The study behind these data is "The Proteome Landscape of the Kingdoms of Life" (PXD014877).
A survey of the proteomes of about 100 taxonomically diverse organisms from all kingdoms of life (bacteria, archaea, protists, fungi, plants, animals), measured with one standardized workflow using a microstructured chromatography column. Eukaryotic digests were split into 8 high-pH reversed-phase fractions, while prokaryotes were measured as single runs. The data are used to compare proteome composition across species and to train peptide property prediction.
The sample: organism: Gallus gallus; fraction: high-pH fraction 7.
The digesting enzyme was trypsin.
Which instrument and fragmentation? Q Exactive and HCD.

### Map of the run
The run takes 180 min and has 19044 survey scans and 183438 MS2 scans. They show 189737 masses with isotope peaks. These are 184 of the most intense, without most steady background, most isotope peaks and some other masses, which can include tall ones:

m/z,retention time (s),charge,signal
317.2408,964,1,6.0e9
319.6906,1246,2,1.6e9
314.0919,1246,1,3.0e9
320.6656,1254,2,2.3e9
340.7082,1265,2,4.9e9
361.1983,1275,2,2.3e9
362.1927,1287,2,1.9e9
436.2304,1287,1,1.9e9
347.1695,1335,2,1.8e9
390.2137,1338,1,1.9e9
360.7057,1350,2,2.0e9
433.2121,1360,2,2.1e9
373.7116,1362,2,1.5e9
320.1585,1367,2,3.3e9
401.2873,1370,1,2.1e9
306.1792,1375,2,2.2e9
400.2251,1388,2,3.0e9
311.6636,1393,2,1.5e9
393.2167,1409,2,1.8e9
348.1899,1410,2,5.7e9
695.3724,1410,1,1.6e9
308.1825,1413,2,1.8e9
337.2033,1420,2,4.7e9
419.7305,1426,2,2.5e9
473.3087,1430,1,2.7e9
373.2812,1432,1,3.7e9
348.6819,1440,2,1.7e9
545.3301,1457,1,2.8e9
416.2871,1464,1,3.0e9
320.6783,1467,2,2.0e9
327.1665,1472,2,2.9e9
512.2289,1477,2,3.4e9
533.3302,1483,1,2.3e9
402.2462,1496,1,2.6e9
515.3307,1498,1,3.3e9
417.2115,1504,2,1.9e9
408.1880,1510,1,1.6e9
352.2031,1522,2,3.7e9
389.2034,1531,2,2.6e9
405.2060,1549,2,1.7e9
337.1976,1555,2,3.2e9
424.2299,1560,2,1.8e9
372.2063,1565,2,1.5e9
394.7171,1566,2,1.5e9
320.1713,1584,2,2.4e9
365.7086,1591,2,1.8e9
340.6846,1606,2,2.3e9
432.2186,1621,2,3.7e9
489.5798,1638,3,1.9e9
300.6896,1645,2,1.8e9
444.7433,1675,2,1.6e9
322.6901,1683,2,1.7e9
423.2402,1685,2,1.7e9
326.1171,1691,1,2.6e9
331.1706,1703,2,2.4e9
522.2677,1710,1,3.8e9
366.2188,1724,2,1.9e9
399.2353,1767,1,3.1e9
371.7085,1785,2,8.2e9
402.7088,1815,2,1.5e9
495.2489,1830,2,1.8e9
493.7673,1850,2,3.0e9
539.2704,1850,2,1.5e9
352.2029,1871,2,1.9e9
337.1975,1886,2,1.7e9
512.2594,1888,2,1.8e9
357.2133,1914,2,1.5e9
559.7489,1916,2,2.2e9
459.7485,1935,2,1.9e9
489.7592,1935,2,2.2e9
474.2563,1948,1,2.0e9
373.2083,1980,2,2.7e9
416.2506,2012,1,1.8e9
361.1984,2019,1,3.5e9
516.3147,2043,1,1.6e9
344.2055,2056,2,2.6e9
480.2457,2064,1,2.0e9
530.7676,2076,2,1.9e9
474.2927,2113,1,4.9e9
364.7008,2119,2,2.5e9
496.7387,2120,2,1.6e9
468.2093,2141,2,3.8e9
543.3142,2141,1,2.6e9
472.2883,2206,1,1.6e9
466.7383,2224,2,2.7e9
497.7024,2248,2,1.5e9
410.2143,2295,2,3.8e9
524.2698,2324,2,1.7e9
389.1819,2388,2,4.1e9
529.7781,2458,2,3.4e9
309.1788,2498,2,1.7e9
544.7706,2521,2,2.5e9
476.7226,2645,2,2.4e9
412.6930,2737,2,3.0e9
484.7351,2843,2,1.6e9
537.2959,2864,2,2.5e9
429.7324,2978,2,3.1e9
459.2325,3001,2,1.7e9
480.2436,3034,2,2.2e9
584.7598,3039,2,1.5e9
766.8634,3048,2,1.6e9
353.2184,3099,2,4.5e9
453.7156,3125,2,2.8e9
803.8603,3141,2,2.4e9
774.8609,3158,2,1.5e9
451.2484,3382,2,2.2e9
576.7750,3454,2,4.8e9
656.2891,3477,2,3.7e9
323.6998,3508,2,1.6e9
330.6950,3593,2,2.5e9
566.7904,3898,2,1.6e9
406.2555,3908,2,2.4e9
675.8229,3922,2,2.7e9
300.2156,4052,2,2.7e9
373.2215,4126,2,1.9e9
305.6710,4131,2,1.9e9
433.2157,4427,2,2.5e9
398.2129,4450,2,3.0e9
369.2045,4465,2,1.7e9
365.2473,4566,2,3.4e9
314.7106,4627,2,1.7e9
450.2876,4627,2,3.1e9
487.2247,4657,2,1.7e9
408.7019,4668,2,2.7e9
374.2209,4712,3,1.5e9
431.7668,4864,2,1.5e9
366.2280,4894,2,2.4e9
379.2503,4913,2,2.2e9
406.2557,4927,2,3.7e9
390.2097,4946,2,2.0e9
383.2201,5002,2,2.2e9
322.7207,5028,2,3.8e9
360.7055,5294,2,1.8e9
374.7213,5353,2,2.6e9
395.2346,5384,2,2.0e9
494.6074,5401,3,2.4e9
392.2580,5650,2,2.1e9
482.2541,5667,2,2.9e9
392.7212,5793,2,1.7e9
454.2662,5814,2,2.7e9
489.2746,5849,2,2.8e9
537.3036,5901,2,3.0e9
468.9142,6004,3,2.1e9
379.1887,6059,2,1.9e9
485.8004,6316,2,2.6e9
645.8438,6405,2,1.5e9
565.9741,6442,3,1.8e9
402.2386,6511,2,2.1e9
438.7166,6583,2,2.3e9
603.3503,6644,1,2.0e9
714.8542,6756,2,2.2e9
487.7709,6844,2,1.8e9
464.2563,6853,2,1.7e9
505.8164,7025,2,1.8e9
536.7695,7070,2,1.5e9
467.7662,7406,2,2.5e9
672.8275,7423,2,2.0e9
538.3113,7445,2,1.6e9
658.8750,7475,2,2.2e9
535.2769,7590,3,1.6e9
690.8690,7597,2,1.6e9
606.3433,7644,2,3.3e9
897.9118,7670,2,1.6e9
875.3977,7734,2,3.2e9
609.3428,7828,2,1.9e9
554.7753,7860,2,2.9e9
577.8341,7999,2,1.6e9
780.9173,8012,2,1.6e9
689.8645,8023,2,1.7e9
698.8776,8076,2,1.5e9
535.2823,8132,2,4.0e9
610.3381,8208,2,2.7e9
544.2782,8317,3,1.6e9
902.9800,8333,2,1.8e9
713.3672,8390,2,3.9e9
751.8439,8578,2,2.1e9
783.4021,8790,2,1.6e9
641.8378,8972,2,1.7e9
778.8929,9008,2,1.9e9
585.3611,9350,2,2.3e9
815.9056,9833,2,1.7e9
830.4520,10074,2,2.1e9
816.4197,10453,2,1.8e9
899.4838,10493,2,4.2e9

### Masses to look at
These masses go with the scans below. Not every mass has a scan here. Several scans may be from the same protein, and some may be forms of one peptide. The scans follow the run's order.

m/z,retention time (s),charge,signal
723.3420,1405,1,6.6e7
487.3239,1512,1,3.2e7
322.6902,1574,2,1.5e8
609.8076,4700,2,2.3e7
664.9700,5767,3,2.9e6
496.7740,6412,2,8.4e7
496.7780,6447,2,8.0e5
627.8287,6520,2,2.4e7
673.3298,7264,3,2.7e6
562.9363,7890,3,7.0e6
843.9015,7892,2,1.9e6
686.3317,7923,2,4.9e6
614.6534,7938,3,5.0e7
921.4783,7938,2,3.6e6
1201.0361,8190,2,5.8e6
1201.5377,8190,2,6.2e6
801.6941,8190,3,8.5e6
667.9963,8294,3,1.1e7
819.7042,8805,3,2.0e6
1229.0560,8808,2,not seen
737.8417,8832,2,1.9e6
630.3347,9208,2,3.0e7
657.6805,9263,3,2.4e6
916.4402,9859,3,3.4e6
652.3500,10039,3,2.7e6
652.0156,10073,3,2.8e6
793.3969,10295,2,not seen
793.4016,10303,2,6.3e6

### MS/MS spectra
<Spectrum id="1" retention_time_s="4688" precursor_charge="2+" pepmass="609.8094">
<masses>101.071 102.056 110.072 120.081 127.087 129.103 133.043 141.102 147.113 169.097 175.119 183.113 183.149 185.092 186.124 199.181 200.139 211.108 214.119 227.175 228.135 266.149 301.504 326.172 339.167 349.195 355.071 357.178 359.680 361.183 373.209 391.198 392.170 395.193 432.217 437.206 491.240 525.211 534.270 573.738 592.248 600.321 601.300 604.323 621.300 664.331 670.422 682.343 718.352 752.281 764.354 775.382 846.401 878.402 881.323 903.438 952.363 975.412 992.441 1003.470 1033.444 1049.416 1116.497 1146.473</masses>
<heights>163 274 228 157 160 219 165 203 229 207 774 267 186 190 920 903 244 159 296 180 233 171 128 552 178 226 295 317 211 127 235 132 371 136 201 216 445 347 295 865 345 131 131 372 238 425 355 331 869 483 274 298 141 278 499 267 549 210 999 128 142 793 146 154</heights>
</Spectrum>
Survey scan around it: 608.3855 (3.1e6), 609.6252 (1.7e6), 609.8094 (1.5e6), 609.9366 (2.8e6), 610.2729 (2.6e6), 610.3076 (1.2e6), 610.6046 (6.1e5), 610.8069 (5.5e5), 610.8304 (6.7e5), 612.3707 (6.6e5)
Ranked matches:
1) LINNC[+57.0215]LVC[+57.0215]GR (99%)
Source protein: Activating signal cointegrator 1 (TRIP4, A0A8V0ZUQ7)
Labelled peaks: 133.04 imm(C(cam)), 175.12 y1, 199.18 a2, 227.18 b2, 392.17 y3, 491.24 y4, 601.30 p-NH3++, 604.32 y5, 764.35 y6, 878.40 y7, 975.41 y8-NH3, 992.44 y8
Likely co-fragmented peptide: NVLGHM[+15.9949]QQGGAPSPFDR [z=3] - 214.12 b2, 534.27 y4, 621.30 y5, 718.35 y6, 903.44 y9

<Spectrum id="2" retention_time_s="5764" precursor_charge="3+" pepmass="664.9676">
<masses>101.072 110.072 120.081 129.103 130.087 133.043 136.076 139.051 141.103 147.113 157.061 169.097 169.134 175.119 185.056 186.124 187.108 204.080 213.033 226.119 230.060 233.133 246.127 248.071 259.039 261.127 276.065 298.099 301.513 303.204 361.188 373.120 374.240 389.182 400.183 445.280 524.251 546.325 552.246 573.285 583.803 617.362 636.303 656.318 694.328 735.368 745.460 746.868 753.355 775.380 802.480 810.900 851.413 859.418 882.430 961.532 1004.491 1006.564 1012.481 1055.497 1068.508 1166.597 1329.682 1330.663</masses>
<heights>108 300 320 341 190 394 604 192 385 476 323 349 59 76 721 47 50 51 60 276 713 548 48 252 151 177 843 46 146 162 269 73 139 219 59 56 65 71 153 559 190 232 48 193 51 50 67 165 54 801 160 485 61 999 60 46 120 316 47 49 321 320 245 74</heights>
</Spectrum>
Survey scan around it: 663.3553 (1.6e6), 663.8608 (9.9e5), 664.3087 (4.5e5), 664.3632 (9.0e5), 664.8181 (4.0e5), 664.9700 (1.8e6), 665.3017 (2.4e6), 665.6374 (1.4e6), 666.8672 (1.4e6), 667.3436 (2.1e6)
Ranked matches:
1) C[+57.0215]DPAGYYC[+57.0215]GFK[+57.0215]ATAAGVK (75%)
Source protein: Proteasome subunit alpha type (PSMA6, F1NEQ6), if the peptide is right
Labelled peaks: 120.08 imm(F), 129.10 y1-H2O, 130.09 y1-NH3, 133.04 a1, 136.08 imm(Y), 141.10 int. PA-CO, 147.11 y1, 169.10 int. PA, 226.12 int. PAG, 248.07 a2, 276.07 b2, 303.20 y3, 373.12 b3, 374.24 y4, 389.18 int. PAGY, 445.28 y5, 546.33 y6, 552.25 int. PAGYY, 573.29 y16+++, 583.80 y11++, 617.36 y7, 746.87 y13++, 775.38 y14++, 802.48 y8, 810.90 y15++, 859.42 y16++, 1006.56 y10, 1166.60 y11

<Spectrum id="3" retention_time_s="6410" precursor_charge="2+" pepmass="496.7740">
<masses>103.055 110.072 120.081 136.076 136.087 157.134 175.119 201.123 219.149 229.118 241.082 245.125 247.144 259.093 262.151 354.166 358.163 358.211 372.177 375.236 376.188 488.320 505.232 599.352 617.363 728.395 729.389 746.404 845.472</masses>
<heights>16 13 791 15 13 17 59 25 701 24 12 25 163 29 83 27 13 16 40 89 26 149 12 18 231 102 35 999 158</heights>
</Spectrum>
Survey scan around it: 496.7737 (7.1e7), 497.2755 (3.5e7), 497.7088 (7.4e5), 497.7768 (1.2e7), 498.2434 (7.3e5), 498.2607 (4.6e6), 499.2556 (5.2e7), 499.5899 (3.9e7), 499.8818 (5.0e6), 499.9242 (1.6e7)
Ranked matches:
1) FVEELLSR (99%)
Source protein: Activating signal cointegrator 1 (TRIP4, A0A8V0ZUQ7)
Labelled peaks: 120.08 imm(F), 175.12 y1, 201.12 int. LS, 219.15 a2, 229.12 int. VE, 241.08 int. EE-H2O, 245.13 y2-NH3, 247.14 b2, 259.09 int. EE, 262.15 y2, 354.17 int. EEL-H2O, 358.16 int. VEE, 358.21 y3-NH3, 372.18 int. EEL, 375.24 y3, 376.19 b3, 488.32 y4, 505.23 b4, 599.35 y5-H2O, 617.36 y5, 728.40 y6-H2O, 746.40 y6, 845.47 y7

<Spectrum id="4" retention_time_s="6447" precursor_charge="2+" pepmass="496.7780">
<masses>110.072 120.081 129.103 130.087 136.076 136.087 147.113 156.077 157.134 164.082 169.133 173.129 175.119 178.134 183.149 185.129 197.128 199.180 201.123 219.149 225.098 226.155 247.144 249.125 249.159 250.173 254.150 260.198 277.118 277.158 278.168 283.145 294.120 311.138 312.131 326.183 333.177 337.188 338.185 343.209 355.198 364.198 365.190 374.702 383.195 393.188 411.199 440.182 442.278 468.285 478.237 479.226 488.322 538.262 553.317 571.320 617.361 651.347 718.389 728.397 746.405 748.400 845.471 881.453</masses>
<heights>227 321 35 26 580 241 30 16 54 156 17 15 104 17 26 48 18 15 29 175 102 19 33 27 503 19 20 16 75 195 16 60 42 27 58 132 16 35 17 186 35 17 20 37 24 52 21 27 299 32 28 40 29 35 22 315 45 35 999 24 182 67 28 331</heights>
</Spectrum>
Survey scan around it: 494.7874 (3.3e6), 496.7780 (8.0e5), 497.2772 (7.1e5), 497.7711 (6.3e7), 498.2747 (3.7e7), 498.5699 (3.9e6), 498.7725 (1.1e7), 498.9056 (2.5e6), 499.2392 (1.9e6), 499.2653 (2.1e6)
The same precursor as scan 3. The peaks in common include scan 3's b2, y1, y4, y5, y6 and y7.
Ranked matches:
1) FVEELLSR (90%)
Source protein: Activating signal cointegrator 1 (TRIP4, A0A8V0ZUQ7)
Labelled peaks: 120.08 imm(F), 175.12 y1, 219.15 a2, 247.14 b2, 365.19 y6-NH3++, 488.32 y4, 617.36 y5, 728.40 y6-H2O, 746.41 y6, 845.47 y7

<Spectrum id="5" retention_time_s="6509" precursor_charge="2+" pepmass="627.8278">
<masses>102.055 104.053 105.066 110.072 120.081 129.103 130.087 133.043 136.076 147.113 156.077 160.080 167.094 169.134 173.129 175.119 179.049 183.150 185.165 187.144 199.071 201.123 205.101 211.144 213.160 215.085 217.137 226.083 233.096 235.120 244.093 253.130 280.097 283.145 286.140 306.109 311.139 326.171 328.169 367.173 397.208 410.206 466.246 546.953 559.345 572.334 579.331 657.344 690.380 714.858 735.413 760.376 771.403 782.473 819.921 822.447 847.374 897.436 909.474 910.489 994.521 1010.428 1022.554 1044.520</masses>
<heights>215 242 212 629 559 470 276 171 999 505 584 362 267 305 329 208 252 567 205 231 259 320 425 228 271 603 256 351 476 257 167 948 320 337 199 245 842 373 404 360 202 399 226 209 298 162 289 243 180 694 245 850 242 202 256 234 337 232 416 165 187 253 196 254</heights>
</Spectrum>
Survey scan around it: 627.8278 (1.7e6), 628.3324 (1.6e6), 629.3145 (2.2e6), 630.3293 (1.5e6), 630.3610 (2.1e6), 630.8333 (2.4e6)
Ranked matches:
1) MTLSSGVLVNPH (99%)
Source protein: Activating signal cointegrator 1 (TRIP4, A0A8V0ZUQ7)
Labelled peaks: 104.05 imm(M), 110.07 imm(H), 156.08 y1, 205.10 a2, 215.09 b2-H2O, 233.10 b2, 235.12 y2-H2O, 253.13 y2, 328.17 b3-H2O, 367.17 y3, 466.25 y4, 579.33 y5, 735.41 y7, 771.40 b8-H2O, 822.45 y8, 909.47 y9, 1022.55 y10

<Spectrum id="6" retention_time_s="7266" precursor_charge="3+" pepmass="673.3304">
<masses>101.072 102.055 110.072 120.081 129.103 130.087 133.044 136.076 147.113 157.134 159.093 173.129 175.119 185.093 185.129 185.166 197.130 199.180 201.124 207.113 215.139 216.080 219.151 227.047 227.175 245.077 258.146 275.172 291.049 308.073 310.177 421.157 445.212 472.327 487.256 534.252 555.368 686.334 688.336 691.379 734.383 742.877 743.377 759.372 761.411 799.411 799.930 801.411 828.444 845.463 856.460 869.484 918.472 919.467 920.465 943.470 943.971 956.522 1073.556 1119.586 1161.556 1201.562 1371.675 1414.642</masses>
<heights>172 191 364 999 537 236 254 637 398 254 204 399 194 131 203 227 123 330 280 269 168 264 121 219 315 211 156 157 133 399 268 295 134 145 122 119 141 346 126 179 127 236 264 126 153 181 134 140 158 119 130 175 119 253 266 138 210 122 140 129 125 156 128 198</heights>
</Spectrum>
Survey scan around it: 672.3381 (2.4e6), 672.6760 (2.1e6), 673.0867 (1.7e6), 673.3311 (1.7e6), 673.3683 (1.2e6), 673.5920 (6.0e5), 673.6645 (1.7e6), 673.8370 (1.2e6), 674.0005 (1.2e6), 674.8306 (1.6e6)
Ranked matches:
1) C[+57.0215]M[+15.9949]ILIGIDEEHGPQVYK (99%)
Source protein: Proteasome subunit alpha type (PSMA6, F1NEQ6)
Labelled peaks: 101.07 imm(Q), 102.06 imm(E), 110.07 imm(H), 129.10 y1-H2O, 130.09 y1-NH3, 133.04 a1, 136.08 imm(Y), 147.11 y1, 308.07 b2, 310.18 y2, 421.16 b3, 534.25 b4, 686.33 y12++, 691.38 y6, 742.88 y13++, 743.38 y13++ iso1, 799.41 y14++, 828.44 y7, 920.47 y16-H2O++, 1201.56 y10, 1371.68 y12

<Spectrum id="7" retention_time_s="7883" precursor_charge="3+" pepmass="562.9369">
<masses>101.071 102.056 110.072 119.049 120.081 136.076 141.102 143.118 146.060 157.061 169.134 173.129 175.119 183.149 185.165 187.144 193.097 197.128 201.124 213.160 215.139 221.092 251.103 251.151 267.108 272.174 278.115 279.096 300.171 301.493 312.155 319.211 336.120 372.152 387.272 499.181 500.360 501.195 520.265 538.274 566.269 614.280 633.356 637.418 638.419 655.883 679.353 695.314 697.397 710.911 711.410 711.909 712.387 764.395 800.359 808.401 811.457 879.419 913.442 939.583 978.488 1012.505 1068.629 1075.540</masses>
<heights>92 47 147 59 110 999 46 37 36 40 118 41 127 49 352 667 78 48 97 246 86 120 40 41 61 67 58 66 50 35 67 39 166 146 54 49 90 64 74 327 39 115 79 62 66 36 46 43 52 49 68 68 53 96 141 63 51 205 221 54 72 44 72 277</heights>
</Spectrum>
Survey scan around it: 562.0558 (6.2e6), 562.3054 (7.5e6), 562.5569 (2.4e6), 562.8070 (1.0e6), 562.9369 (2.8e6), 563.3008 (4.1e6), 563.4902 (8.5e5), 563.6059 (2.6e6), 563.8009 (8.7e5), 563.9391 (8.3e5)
Ranked matches:
1) YGYDIPVDMLC[+57.0215]K[+57.0215]R (90%)
Source protein: Proteasome subunit alpha type (PSMA6, F1NEQ6)
Labelled peaks: 136.08 imm(Y), 175.12 y1, 193.10 a2, 221.09 b2, 312.16 int. PVD, 336.12 int. GYD, 499.18 b4, 520.27 y3, 538.27 y8++, 633.36 y4, 764.40 y5, 808.40 b7, 879.42 y6, 978.49 y7, 1075.54 y8

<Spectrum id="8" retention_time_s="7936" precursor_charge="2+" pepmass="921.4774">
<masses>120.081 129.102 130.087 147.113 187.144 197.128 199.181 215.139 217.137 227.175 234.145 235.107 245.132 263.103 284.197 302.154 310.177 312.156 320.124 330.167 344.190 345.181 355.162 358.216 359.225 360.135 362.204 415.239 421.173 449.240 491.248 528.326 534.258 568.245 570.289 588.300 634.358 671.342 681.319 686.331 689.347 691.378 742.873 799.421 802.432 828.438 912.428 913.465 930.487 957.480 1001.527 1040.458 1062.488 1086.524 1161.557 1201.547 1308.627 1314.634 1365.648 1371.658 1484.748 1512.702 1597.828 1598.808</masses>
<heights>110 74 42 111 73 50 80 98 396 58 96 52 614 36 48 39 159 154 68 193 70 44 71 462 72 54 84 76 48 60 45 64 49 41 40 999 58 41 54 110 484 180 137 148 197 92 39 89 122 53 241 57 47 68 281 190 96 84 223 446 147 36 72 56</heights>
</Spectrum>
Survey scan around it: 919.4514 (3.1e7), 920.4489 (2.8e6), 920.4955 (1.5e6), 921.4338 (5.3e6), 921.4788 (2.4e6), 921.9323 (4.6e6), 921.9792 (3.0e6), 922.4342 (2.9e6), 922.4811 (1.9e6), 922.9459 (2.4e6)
Relative to scan 6, this peptide measures about 176.03 Da lighter. Shared peaks include that scan's y2, y6, y7, y10, y12, y12++, y13++ and y14++. Shifted by that mass: scan 6's b3 to 245.13 (b2 here), b4 to 358.22 (b3 here).
Ranked matches:
1) MILIGIDEEHGPQVYK (99%)
Source protein: Proteasome subunit alpha type (PSMA6, F1NEQ6)
Labelled peaks: 129.10 y1-H2O, 130.09 y1-NH3, 147.11 y1, 199.18 int. IL-CO, 217.14 a2, 227.18 int. IL, 245.13 b2, 284.20 int. LIG, 310.18 y2, 358.22 b3, 528.33 b5, 634.36 y5, 686.33 y12++, 691.38 y6, 742.87 y13++, 799.42 y14++, 828.44 y7, 957.48 y8, 1086.52 y9, 1201.55 y10, 1314.63 y11, 1371.66 y12, 1484.75 y13, 1597.83 y14

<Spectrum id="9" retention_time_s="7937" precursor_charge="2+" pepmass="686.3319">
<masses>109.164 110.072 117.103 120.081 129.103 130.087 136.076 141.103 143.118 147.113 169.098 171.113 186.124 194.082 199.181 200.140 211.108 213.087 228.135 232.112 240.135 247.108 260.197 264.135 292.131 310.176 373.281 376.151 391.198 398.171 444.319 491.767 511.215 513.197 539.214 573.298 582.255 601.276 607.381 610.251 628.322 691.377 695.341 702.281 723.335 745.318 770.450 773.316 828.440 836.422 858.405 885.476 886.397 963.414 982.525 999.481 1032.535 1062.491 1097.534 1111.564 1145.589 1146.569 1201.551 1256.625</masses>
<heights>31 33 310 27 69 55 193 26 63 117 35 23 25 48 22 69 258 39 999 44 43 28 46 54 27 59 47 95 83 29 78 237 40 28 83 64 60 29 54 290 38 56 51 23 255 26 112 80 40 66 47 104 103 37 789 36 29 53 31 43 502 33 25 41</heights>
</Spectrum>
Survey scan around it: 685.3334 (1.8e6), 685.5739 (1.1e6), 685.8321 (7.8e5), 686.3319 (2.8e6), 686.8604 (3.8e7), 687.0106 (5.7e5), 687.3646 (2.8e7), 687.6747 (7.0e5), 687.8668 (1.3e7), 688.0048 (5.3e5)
Compared with scan 8, this peptide measures about 470.29 Da lighter. The peaks in common include that scan's y1, y2, y6, y7 and y10.
Ranked matches:
1) GIDEEHGPQVYK (70%)
Source protein: Proteasome subunit alpha type (PSMA6, F1NEQ6), if the peptide is right
Labelled peaks: 110.07 imm(H), 129.10 y1-H2O, 130.09 y1-NH3, 136.08 imm(Y), 143.12 a2, 147.11 y1, 171.11 b2, 310.18 y2, 601.28 y10++, 691.38 y6, 828.44 y7, 963.41 b9, 1062.49 b10, 1201.55 y10

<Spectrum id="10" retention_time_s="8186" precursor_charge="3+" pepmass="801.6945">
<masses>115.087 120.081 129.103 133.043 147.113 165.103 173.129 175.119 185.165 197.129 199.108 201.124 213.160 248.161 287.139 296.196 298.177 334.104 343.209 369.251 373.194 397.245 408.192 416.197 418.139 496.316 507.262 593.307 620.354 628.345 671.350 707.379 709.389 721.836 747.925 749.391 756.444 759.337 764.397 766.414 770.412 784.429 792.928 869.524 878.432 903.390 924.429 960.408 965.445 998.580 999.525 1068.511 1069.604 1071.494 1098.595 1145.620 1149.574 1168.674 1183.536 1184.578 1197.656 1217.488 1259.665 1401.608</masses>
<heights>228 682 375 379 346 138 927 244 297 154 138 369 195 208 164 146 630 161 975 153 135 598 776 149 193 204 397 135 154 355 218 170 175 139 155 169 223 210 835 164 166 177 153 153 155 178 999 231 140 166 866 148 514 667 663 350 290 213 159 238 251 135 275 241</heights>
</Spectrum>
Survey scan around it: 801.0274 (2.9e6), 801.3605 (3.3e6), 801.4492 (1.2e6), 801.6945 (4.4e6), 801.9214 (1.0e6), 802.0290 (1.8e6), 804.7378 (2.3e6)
Ranked matches:
1) IVC[+57.0215]EQEGSGPC[+57.0215]LFC[+57.0215]GSLVC[+57.0215]TK isolated at M+2 (99%)
Source protein: Activating signal cointegrator 1 (TRIP4, A0A8V0ZUQ7)
Labelled peaks: 120.08 imm(F), 129.10 y1-H2O, 133.04 imm(C(cam)), 147.11 y1, 185.17 a2, 213.16 b2, 248.16 y2, 373.19 b3, 408.19 y3, 418.14 int. C[+57.0215]EQ, 507.26 y4, 620.35 y5, 707.38 y6, 759.34 b6, 764.40 y7, 903.39 b8, 924.43 y8, 960.41 b9, 1071.49 y9, 1184.58 y10, 1217.49 b11

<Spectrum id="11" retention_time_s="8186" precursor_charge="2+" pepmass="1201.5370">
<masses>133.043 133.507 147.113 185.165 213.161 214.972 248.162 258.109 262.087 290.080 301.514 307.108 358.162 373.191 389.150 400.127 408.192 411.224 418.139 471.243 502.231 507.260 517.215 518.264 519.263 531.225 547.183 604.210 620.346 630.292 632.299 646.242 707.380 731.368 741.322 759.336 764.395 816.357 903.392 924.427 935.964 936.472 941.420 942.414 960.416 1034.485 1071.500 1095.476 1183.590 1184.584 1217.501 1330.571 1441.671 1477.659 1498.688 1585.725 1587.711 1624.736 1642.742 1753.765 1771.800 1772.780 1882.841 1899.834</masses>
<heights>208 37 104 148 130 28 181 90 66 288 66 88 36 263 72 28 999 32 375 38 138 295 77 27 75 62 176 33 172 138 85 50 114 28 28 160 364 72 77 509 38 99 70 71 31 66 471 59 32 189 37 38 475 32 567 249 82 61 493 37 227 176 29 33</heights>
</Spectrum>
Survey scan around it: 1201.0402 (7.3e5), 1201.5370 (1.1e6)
Ranked matches:
1) IVC[+57.0215]EQEGSGPC[+57.0215]LFC[+57.0215]GSLVC[+57.0215]TK isolated at M+1 (99%)
Source protein: Activating signal cointegrator 1 (TRIP4, A0A8V0ZUQ7)
Labelled peaks: 133.04 imm(C(cam)), 147.11 y1, 185.17 a2, 213.16 b2, 248.16 y2, 258.11 int. EQ, 262.09 int. C[+57.0215]T, 290.08 int. C[+57.0215]E, 373.19 b3, 389.15 int. VC[+57.0215]E, 400.13 int. C[+57.0215]EQ-H2O, 408.19 y3, 418.14 int. C[+57.0215]EQ, 502.23 b4, 507.26 y4, 547.18 int. C[+57.0215]EQE, 620.35 y5, 630.29 b5, 707.38 y6, 741.32 b6-H2O, 759.34 b6, 764.40 y7, 816.36 b7, 903.39 b8, 924.43 y8, 941.42 y17-H2O++, 942.41 b9-H2O, 960.42 b9, 1071.50 y9, 1184.58 y10, 1217.50 b11, 1330.57 b12, 1441.67 y12, 1477.66 b13, 1498.69 y13, 1585.73 y14, 1624.74 y15-H2O, 1642.74 y15, 1753.77 y16-H2O, 1771.80 y16, 1882.84 y17-NH3, 1899.83 y17

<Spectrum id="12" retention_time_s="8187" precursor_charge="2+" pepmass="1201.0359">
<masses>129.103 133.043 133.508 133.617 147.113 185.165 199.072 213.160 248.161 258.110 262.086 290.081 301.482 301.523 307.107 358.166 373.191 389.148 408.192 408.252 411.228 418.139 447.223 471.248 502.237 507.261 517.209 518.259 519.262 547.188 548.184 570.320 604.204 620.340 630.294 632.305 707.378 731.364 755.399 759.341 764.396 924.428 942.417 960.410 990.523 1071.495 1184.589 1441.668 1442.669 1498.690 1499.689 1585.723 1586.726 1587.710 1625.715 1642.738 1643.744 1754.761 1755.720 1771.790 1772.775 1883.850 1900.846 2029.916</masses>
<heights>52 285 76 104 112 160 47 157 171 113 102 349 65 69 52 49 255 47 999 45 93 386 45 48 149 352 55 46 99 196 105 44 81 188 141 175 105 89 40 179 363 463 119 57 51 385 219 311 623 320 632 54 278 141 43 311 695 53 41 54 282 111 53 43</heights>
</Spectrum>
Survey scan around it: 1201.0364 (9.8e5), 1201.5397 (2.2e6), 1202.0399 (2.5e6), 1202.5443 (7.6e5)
Ranked matches:
1) IVC[+57.0215]EQEGSGPC[+57.0215]LFC[+57.0215]GSLVC[+57.0215]TK (99%)
Source protein: Activating signal cointegrator 1 (TRIP4, A0A8V0ZUQ7)
Labelled peaks: 129.10 y1-H2O, 133.04 imm(C(cam)), 147.11 y1, 185.17 a2, 213.16 b2, 248.16 y2, 258.11 int. EQ, 262.09 int. C[+57.0215]T, 290.08 int. C[+57.0215]E, 373.19 b3, 389.15 int. VC[+57.0215]E, 408.19 y3, 418.14 int. C[+57.0215]EQ, 502.24 b4, 507.26 y4, 517.21 int. VC[+57.0215]EQ, 620.34 y5, 630.29 b5, 707.38 y6, 759.34 b6, 764.40 y7, 924.43 y8, 960.41 b9, 1071.50 y9, 1184.59 y10, 1441.67 y12, 1498.69 y13, 1585.72 y14, 1625.72 y15-NH3, 1642.74 y15, 1754.76 y16-NH3, 1771.79 y16

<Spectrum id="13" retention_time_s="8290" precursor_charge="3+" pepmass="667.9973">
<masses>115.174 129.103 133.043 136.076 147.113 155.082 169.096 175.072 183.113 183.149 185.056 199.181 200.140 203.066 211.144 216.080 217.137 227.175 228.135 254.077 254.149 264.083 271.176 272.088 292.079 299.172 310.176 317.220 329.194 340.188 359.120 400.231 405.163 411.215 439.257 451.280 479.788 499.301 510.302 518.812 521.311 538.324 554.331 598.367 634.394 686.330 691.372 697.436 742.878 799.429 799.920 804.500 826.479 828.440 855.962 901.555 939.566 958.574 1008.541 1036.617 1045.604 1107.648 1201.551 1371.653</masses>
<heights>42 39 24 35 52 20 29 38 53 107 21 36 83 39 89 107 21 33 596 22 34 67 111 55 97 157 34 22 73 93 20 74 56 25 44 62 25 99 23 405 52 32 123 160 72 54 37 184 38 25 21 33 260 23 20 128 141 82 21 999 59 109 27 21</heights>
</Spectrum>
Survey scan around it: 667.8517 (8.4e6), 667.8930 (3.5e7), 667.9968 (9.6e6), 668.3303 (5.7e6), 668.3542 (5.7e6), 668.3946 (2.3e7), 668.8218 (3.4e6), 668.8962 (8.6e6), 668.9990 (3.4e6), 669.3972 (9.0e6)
Compared with scan 6, the neutral mass is about 16.00 Da lighter. The peaks in common include that scan's y1, y2, y6, y7, y10, y12, y12++ and y13++. Shifted by that mass: scan 6's b2 to 292.08, b3 to 405.16.
Ranked matches:
1) C[+57.0215]MILIGIDEEHGPQVYK (90%)
Source protein: Proteasome subunit alpha type (PSMA6, F1NEQ6)
Labelled peaks: 129.10 y1-H2O, 133.04 a1, 136.08 imm(Y), 147.11 y1, 264.08 a2, 292.08 b2, 310.18 y2, 405.16 b3, 686.33 y12++, 691.37 y6, 742.88 y13++, 828.44 y7, 855.96 y15++, 1201.55 y10, 1371.65 y12

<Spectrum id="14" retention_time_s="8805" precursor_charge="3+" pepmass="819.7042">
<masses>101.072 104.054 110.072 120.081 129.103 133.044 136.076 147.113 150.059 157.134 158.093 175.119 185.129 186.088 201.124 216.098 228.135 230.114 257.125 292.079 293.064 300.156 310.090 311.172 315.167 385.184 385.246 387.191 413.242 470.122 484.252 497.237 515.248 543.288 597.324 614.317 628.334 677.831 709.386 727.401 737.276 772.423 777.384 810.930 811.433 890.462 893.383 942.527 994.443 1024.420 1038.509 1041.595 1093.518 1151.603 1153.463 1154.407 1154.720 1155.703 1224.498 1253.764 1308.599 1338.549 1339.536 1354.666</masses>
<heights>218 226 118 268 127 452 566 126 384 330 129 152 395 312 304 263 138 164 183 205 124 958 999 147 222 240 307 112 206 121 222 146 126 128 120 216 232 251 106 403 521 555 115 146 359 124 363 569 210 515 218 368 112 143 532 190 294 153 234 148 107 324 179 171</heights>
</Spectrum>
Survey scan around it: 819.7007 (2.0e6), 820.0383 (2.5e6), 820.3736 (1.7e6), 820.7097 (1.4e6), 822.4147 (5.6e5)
Ranked matches:
1) IADISQVYTQNAEMRPLGC[+57.0215]C[+57.0215]M (95%)
Source protein: Proteasome subunit alpha type (PSMA6, F1NEQ6)
Labelled peaks: 101.07 imm(Q), 104.05 imm(M), 133.04 imm(C(cam)), 136.08 imm(Y), 150.06 y1, 157.13 a2, 158.09 int. NA-CO, 185.13 b2, 186.09 int. NA, 201.12 int. IS, 216.10 int. SQ, 228.14 int. QV, 230.11 int. TQ, 292.08 y2-H2O, 300.16 b3, 310.09 y2, 315.17 int. SQV, 385.25 a4, 387.19 int. ADIS, 413.24 b4, 470.12 y3, 628.33 b6, 709.39 b7-H2O, 727.40 b7, 737.28 y6, 890.46 b8, 893.38 y7, 1024.42 y8, 1153.46 y9, 1224.50 y10, 1338.55 y11

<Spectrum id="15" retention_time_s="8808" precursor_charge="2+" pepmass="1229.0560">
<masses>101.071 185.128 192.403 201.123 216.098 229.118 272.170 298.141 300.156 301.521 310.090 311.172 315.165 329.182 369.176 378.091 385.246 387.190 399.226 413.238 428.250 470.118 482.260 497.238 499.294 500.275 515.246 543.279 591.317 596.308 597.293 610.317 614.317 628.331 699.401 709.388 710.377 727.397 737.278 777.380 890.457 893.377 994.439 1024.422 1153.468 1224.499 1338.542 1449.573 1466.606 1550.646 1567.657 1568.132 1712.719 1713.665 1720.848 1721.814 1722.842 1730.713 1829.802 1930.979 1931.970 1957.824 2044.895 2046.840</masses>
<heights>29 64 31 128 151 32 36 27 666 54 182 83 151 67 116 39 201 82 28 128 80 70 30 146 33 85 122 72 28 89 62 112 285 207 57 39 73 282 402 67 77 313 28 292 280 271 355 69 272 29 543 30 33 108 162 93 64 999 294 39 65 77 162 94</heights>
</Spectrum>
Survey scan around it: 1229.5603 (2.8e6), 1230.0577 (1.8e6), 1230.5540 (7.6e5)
The same neutral mass as scan 14, at another charge and at about the same time. Recurring here: scan 14's y2, y3, y6, y7, y8, y9, y10 and y11.
Ranked matches:
1) IADISQVYTQNAEMRPLGC[+57.0215]C[+57.0215]M (95%)
Source protein: Proteasome subunit alpha type (PSMA6, F1NEQ6)
Labelled peaks: 101.07 imm(Q), 185.13 b2, 201.12 int. IS, 216.10 int. SQ, 229.12 int. DI, 300.16 b3, 310.09 y2, 311.17 int. ISQ-H2O, 315.17 int. SQV, 329.18 int. ISQ, 378.09 int. GC[+57.0215]C[+57.0215], 385.25 a4, 387.19 int. ADIS, 413.24 b4, 428.25 int. ISQV, 470.12 y3, 482.26 b5-H2O, 500.28 b5, 610.32 b6-H2O, 628.33 b6, 699.40 a7, 709.39 b7-H2O, 710.38 b7-NH3, 727.40 b7, 737.28 y6, 890.46 b8, 893.38 y7, 1024.42 y8, 1153.47 y9, 1224.50 y10, 1338.54 y11, 1449.57 y12-NH3, 1466.61 y12, 1550.65 y13-NH3, 1567.66 y13, 1712.72 y14-H2O, 1713.67 y14-NH3, 1720.85 b15, 1730.71 y14, 1829.80 y15, 1930.98 b17, 1931.97 b17 iso1, 1957.82 y16, 2044.90 y17

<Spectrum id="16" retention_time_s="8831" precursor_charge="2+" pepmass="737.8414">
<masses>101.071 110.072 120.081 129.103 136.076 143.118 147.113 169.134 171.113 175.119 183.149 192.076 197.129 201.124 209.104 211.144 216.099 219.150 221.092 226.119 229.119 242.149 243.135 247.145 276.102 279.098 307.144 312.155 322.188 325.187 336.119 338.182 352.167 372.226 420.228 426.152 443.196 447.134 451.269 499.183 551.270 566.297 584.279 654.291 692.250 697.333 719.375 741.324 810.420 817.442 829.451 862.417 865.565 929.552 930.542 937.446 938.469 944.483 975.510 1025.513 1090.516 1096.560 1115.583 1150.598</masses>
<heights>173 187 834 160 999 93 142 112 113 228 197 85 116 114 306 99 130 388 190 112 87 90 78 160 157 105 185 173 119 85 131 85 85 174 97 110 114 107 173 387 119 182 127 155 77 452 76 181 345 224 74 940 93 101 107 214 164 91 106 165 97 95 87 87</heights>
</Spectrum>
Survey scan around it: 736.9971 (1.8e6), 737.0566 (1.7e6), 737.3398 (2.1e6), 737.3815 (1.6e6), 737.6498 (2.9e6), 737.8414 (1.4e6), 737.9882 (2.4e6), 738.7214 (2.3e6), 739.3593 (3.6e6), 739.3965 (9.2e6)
Ranked matches:
1) YGYDIPVDMLC[+57.0215]K isolated at M+1 (99%)
Source protein: Proteasome subunit alpha type (PSMA6, F1NEQ6)
Labelled peaks: 129.10 y1-H2O, 136.08 imm(Y), 147.11 y1, 221.09 b2, 307.14 y2, 312.16 int. PVD, 336.12 int. GYD, 420.23 y3, 443.20 int. PVDM, 499.18 b4, 551.27 y4, 862.42 y7, 975.51 y8

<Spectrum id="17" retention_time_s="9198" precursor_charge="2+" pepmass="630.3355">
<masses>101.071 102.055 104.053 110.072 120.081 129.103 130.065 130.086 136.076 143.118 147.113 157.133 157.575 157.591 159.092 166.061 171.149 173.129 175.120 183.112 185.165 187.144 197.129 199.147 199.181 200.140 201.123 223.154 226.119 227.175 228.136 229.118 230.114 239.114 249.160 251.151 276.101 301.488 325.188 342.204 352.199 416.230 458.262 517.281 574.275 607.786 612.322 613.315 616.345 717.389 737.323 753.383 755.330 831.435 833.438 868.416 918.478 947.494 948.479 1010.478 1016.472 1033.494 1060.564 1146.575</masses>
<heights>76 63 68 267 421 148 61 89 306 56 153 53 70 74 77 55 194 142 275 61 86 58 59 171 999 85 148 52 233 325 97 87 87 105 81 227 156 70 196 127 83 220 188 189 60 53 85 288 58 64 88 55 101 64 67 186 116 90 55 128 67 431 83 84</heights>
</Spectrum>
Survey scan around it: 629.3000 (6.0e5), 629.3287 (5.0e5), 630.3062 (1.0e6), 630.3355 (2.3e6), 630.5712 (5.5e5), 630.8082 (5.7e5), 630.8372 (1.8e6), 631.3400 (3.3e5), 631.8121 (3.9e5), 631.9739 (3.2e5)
Ranked matches:
1) LLDSNTVTHLF (99%)
Source protein: Proteasome subunit alpha type (PSMA6, F1NEQ6)
Labelled peaks: 110.07 imm(H), 120.08 imm(F), 199.18 a2, 227.18 b2, 342.20 b3, 352.20 int. THL, 416.23 y3, 517.28 y4, 616.35 y5, 717.39 y6, 831.44 y7, 918.48 y8, 1016.47 y9-NH3, 1033.49 y9, 1146.58 y10

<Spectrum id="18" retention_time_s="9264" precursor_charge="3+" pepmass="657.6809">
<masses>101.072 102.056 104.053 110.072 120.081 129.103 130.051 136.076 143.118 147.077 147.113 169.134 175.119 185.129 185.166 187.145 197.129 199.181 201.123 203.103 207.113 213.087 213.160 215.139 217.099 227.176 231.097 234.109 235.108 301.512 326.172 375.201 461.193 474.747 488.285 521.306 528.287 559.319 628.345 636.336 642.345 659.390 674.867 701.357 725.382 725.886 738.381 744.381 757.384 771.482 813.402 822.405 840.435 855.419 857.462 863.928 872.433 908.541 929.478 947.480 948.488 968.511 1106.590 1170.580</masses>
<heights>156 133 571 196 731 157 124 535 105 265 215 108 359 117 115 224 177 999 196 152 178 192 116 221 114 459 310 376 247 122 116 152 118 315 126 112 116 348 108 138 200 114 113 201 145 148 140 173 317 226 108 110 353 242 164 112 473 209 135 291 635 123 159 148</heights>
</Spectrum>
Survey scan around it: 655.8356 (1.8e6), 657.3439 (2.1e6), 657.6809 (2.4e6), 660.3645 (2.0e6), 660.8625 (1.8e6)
Ranked matches:
1) ILTETEIDM[+15.9949]HLVALAER isolated at M+1 (99%)
Source protein: Proteasome subunit alpha type (PSMA6, F1NEQ6)
Labelled peaks: 102.06 imm(E), 104.05 imm(M), 110.07 imm(H), 175.12 y1, 199.18 a2, 227.18 b2, 375.20 y3, 488.29 y4, 528.29 y9++, 559.32 y5, 642.35 y11++, 757.38 y13++, 771.48 y7, 813.40 y14-NH3++, 840.44 y15-CH4SO++, 863.93 y15-NH3++, 872.43 y15++, 908.54 y8, 1106.59 y10-CH4SO, 1170.58 y10

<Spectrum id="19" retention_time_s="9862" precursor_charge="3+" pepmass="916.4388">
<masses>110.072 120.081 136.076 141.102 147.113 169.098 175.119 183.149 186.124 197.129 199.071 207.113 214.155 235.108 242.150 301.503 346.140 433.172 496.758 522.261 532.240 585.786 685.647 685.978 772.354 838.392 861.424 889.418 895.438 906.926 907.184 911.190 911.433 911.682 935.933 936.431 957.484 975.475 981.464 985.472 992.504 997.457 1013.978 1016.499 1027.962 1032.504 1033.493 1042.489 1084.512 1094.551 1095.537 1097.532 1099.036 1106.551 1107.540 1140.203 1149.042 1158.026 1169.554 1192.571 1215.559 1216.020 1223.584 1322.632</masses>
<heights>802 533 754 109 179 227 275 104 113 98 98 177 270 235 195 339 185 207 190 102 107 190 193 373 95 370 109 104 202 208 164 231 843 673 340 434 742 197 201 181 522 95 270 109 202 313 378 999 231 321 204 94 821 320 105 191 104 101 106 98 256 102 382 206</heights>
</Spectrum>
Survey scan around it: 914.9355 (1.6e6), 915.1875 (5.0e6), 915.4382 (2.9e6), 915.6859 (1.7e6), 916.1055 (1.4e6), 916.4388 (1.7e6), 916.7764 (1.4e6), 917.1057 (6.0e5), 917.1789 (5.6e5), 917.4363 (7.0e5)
Ranked matches:
1) FSESVLGGVTC[+57.0215]TWVEHPESGPPAFR isolated at M+1 (90%)
Source protein: Signal transducer and activator of transcription (STAT2, A0A8V0ZVX9)
Labelled peaks: 110.07 imm(H), 120.08 imm(F), 141.10 int. PA-CO, 169.10 int. PA, 175.12 y1, 207.11 a2, 235.11 b2, 346.14 b3-H2O, 433.17 b4-H2O, 532.24 b5-H2O, 935.93 y16++, 936.43 y16++ iso1, 957.48 y9, 985.47 y17++, 1013.98 y18++, 1033.49 y19-H2O++, 1042.49 y19++, 1099.04 y20++, 1223.58 y11

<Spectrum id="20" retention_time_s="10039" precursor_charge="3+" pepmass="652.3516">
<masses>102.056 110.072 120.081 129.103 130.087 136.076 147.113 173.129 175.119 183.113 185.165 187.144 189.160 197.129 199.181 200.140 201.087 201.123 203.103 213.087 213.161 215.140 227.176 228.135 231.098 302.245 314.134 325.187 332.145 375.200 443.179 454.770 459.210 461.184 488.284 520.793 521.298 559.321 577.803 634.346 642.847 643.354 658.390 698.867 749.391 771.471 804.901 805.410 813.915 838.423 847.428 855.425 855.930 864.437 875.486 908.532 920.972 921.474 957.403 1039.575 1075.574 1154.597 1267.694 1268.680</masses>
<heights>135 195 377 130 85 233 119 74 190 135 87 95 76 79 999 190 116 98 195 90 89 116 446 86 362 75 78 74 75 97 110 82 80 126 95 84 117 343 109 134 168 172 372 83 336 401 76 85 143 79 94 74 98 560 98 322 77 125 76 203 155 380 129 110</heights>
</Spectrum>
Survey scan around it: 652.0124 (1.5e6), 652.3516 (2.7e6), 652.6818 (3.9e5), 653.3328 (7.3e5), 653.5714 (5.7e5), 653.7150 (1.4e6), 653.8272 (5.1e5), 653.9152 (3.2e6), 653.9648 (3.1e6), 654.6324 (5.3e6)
Ranked matches:
1) ILTETEIDMHLVALAER isolated at M+1 (99%)
Source protein: Proteasome subunit alpha type (PSMA6, F1NEQ6)
Labelled peaks: 102.06 imm(E), 110.07 imm(H), 175.12 y1, 185.17 int. LV-CO, 187.14 int. LT-CO, 197.13 int. LT-H2O, 199.18 a2, 201.09 int. AE, 203.10 int. TE-CO, 213.09 int. TE-H2O, 213.16 int. LV, 215.14 int. LT, 227.18 b2, 231.10 int. TE, 314.13 int. TET-H2O, 332.15 int. TET, 375.20 y3, 454.77 y8++, 459.21 int. TEID, 488.28 y4, 559.32 y5, 577.80 y10++, 634.35 y11++, 658.39 y6, 698.87 y12++, 749.39 y13++, 771.47 y7, 804.90 y14-H2O++, 813.92 y14++, 855.43 y15-H2O++, 855.93 y15-NH3++, 864.44 y15++, 908.53 y8, 920.97 y16++, 921.47 y16++ iso1, 1039.58 y9, 1154.60 y10, 1267.69 y11

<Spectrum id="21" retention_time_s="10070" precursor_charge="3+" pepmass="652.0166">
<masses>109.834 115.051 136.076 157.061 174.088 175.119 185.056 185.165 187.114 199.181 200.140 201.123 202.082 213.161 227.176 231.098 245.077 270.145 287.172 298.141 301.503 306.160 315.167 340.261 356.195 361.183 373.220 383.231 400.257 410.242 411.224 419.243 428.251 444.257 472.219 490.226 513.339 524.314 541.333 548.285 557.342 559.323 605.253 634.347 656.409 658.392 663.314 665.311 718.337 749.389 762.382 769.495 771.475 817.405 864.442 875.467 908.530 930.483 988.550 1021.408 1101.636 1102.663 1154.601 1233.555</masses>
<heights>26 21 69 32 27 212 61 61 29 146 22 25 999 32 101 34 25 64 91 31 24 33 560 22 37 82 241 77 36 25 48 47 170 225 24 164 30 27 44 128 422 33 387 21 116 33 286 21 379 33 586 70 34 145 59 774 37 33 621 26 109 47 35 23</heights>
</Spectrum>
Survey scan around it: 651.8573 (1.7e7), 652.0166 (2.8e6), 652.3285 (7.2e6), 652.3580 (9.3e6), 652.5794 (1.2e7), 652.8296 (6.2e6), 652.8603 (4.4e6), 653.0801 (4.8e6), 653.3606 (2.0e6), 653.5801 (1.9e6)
Ranked matches:
1) ILTETEIDMHLVALAER (90%)
Source protein: Proteasome subunit alpha type (PSMA6, F1NEQ6)
Labelled peaks: 175.12 y1, 199.18 a2, 227.18 b2, 559.32 y5, 634.35 y11++, 658.39 y6, 749.39 y13++, 771.48 y7, 864.44 y15++, 908.53 y8, 1154.60 y10

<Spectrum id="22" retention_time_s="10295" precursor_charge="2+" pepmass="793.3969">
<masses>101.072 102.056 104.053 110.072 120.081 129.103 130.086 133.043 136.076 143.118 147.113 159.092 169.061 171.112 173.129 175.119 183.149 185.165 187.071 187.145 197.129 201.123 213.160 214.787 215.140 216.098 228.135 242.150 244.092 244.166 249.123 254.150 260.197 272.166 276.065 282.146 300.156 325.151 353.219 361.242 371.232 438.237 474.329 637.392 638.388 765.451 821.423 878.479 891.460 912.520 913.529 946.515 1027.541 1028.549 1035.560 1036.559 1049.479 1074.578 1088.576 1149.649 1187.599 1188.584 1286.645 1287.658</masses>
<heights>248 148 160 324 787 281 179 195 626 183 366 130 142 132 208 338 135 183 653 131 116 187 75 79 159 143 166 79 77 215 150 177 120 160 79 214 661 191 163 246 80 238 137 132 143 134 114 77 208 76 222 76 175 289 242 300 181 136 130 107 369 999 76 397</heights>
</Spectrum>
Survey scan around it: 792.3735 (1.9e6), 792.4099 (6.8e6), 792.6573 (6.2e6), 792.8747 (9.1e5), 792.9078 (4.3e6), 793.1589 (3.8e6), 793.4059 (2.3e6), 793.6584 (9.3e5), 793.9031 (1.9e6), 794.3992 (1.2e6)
Ranked matches:
1) EGLVC[+57.0215]DFQYLTLK (99%)
Source protein: Signal transducer and activator of transcription (STAT2, A0A8V0ZVX9)
Labelled peaks: 101.07 imm(Q), 102.06 a1, 120.08 imm(F), 129.10 y1-H2O, 130.09 y1-NH3, 133.04 imm(C(cam)), 136.08 imm(Y), 147.11 y1, 169.06 b2-H2O, 187.07 b2, 260.20 y2, 282.15 b3-H2O, 300.16 b3, 361.24 y3, 474.33 y4, 637.39 y5, 765.45 y6, 912.52 y7, 1027.54 y8, 1286.65 y10

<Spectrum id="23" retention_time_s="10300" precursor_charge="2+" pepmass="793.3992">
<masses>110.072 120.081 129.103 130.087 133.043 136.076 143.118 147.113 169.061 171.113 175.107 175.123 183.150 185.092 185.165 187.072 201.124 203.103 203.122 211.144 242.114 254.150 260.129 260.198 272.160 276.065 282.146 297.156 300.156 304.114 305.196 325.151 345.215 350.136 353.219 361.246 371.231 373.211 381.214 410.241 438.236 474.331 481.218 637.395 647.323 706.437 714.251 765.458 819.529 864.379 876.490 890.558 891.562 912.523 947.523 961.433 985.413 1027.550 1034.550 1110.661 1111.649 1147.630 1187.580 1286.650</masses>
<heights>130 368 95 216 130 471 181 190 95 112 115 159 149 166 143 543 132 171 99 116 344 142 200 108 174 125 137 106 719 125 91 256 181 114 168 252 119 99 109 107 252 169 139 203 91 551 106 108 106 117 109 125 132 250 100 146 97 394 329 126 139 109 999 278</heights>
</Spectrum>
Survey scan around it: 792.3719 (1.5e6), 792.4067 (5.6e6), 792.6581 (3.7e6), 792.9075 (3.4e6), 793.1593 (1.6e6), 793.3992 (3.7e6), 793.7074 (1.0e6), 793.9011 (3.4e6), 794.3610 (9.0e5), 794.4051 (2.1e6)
The same precursor as scan 22 and at about the same time. The peaks in common include scan 22's y2, y3, y4, y5, y6, y7, y8 and y10.
Ranked matches:
1) EGLVC[+57.0215]DFQYLTLK (99%)
Source protein: Signal transducer and activator of transcription (STAT2, A0A8V0ZVX9)
Labelled peaks: 120.08 imm(F), 129.10 y1-H2O, 130.09 y1-NH3, 133.04 imm(C(cam)), 136.08 imm(Y), 143.12 int. GL-CO, 147.11 y1, 169.06 b2-H2O, 171.11 int. GL, 187.07 b2, 260.20 y2, 272.16 a3, 276.07 int. C[+57.0215]D, 282.15 b3-H2O, 300.16 b3, 361.25 y3, 381.21 b4-H2O, 474.33 y4, 637.40 y5, 765.46 y6, 912.52 y7, 1027.55 y8, 1187.58 y9, 1286.65 y10

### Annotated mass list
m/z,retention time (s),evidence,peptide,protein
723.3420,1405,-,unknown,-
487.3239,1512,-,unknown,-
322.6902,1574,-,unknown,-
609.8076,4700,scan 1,LINNC[+57.0215]LVC[+57.0215]GR,TRIP4
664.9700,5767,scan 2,C[+57.0215]DPAGYYC[+57.0215]GFK[+57.0215]ATAAGVK (uncertain),"PSMA6, if the peptide is right"
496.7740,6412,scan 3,FVEELLSR,TRIP4
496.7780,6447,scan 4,FVEELLSR,TRIP4
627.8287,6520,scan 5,MTLSSGVLVNPH,TRIP4
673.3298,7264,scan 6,C[+57.0215]M[+15.9949]ILIGIDEEHGPQVYK,PSMA6
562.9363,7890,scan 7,YGYDIPVDMLC[+57.0215]K[+57.0215]R,PSMA6
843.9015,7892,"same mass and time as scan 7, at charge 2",YGYDIPVDMLC[+57.0215]K[+57.0215]R,PSMA6
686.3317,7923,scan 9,GIDEEHGPQVYK (uncertain),"PSMA6, if the peptide is right"
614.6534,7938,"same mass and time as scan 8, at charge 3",MILIGIDEEHGPQVYK,PSMA6
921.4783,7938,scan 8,MILIGIDEEHGPQVYK,PSMA6
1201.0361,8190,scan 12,IVC[+57.0215]EQEGSGPC[+57.0215]LFC[+57.0215]GSLVC[+57.0215]TK,TRIP4
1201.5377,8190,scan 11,IVC[+57.0215]EQEGSGPC[+57.0215]LFC[+57.0215]GSLVC[+57.0215]TK isolated at M+1,TRIP4
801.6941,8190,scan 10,IVC[+57.0215]EQEGSGPC[+57.0215]LFC[+57.0215]GSLVC[+57.0215]TK isolated at M+2,TRIP4
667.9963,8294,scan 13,C[+57.0215]MILIGIDEEHGPQVYK,PSMA6
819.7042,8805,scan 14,IADISQVYTQNAEMRPLGC[+57.0215]C[+57.0215]M,PSMA6
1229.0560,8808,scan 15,IADISQVYTQNAEMRPLGC[+57.0215]C[+57.0215]M,PSMA6
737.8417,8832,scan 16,YGYDIPVDMLC[+57.0215]K isolated at M+1,PSMA6
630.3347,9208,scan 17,LLDSNTVTHLF,PSMA6
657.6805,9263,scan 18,ILTETEIDM[+15.9949]HLVALAER isolated at M+1,PSMA6
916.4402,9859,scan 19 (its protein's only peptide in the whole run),FSESVLGGVTC[+57.0215]TWVEHPESGPPAFR isolated at M+1,STAT2 (rests on one peptide)
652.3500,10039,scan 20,ILTETEIDMHLVALAER isolated at M+1,PSMA6
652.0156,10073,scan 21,ILTETEIDMHLVALAER,PSMA6
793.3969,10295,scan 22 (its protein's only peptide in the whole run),EGLVC[+57.0215]DFQYLTLK,STAT2 (rests on one peptide)
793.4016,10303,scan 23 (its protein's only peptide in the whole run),EGLVC[+57.0215]DFQYLTLK,STAT2 (rests on one peptide)

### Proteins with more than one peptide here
- Scans 1, 3, 4, 5, 10, 11 and 12: 4 peptides of Activating signal cointegrator 1 (TRIP4, A0A8V0ZUQ7). These scans cover residues 159-166, 281-311 and 473-484 of its 682 residues.
- Scans 6, 7, 8, 13, 14, 15, 16, 17, 18, 20 and 21: 7 peptides of Proteasome subunit alpha type (PSMA6, F1NEQ6). These scans cover residues 60-70, 105-153 and 229-245 of its 246 residues. Scans 2 and 9 may belong here too.
- Scans 19, 22 and 23: 2 peptides of Signal transducer and activator of transcription (STAT2, A0A8V0ZVX9). These scans cover residues 396-408 and 604-628 of its 980 residues.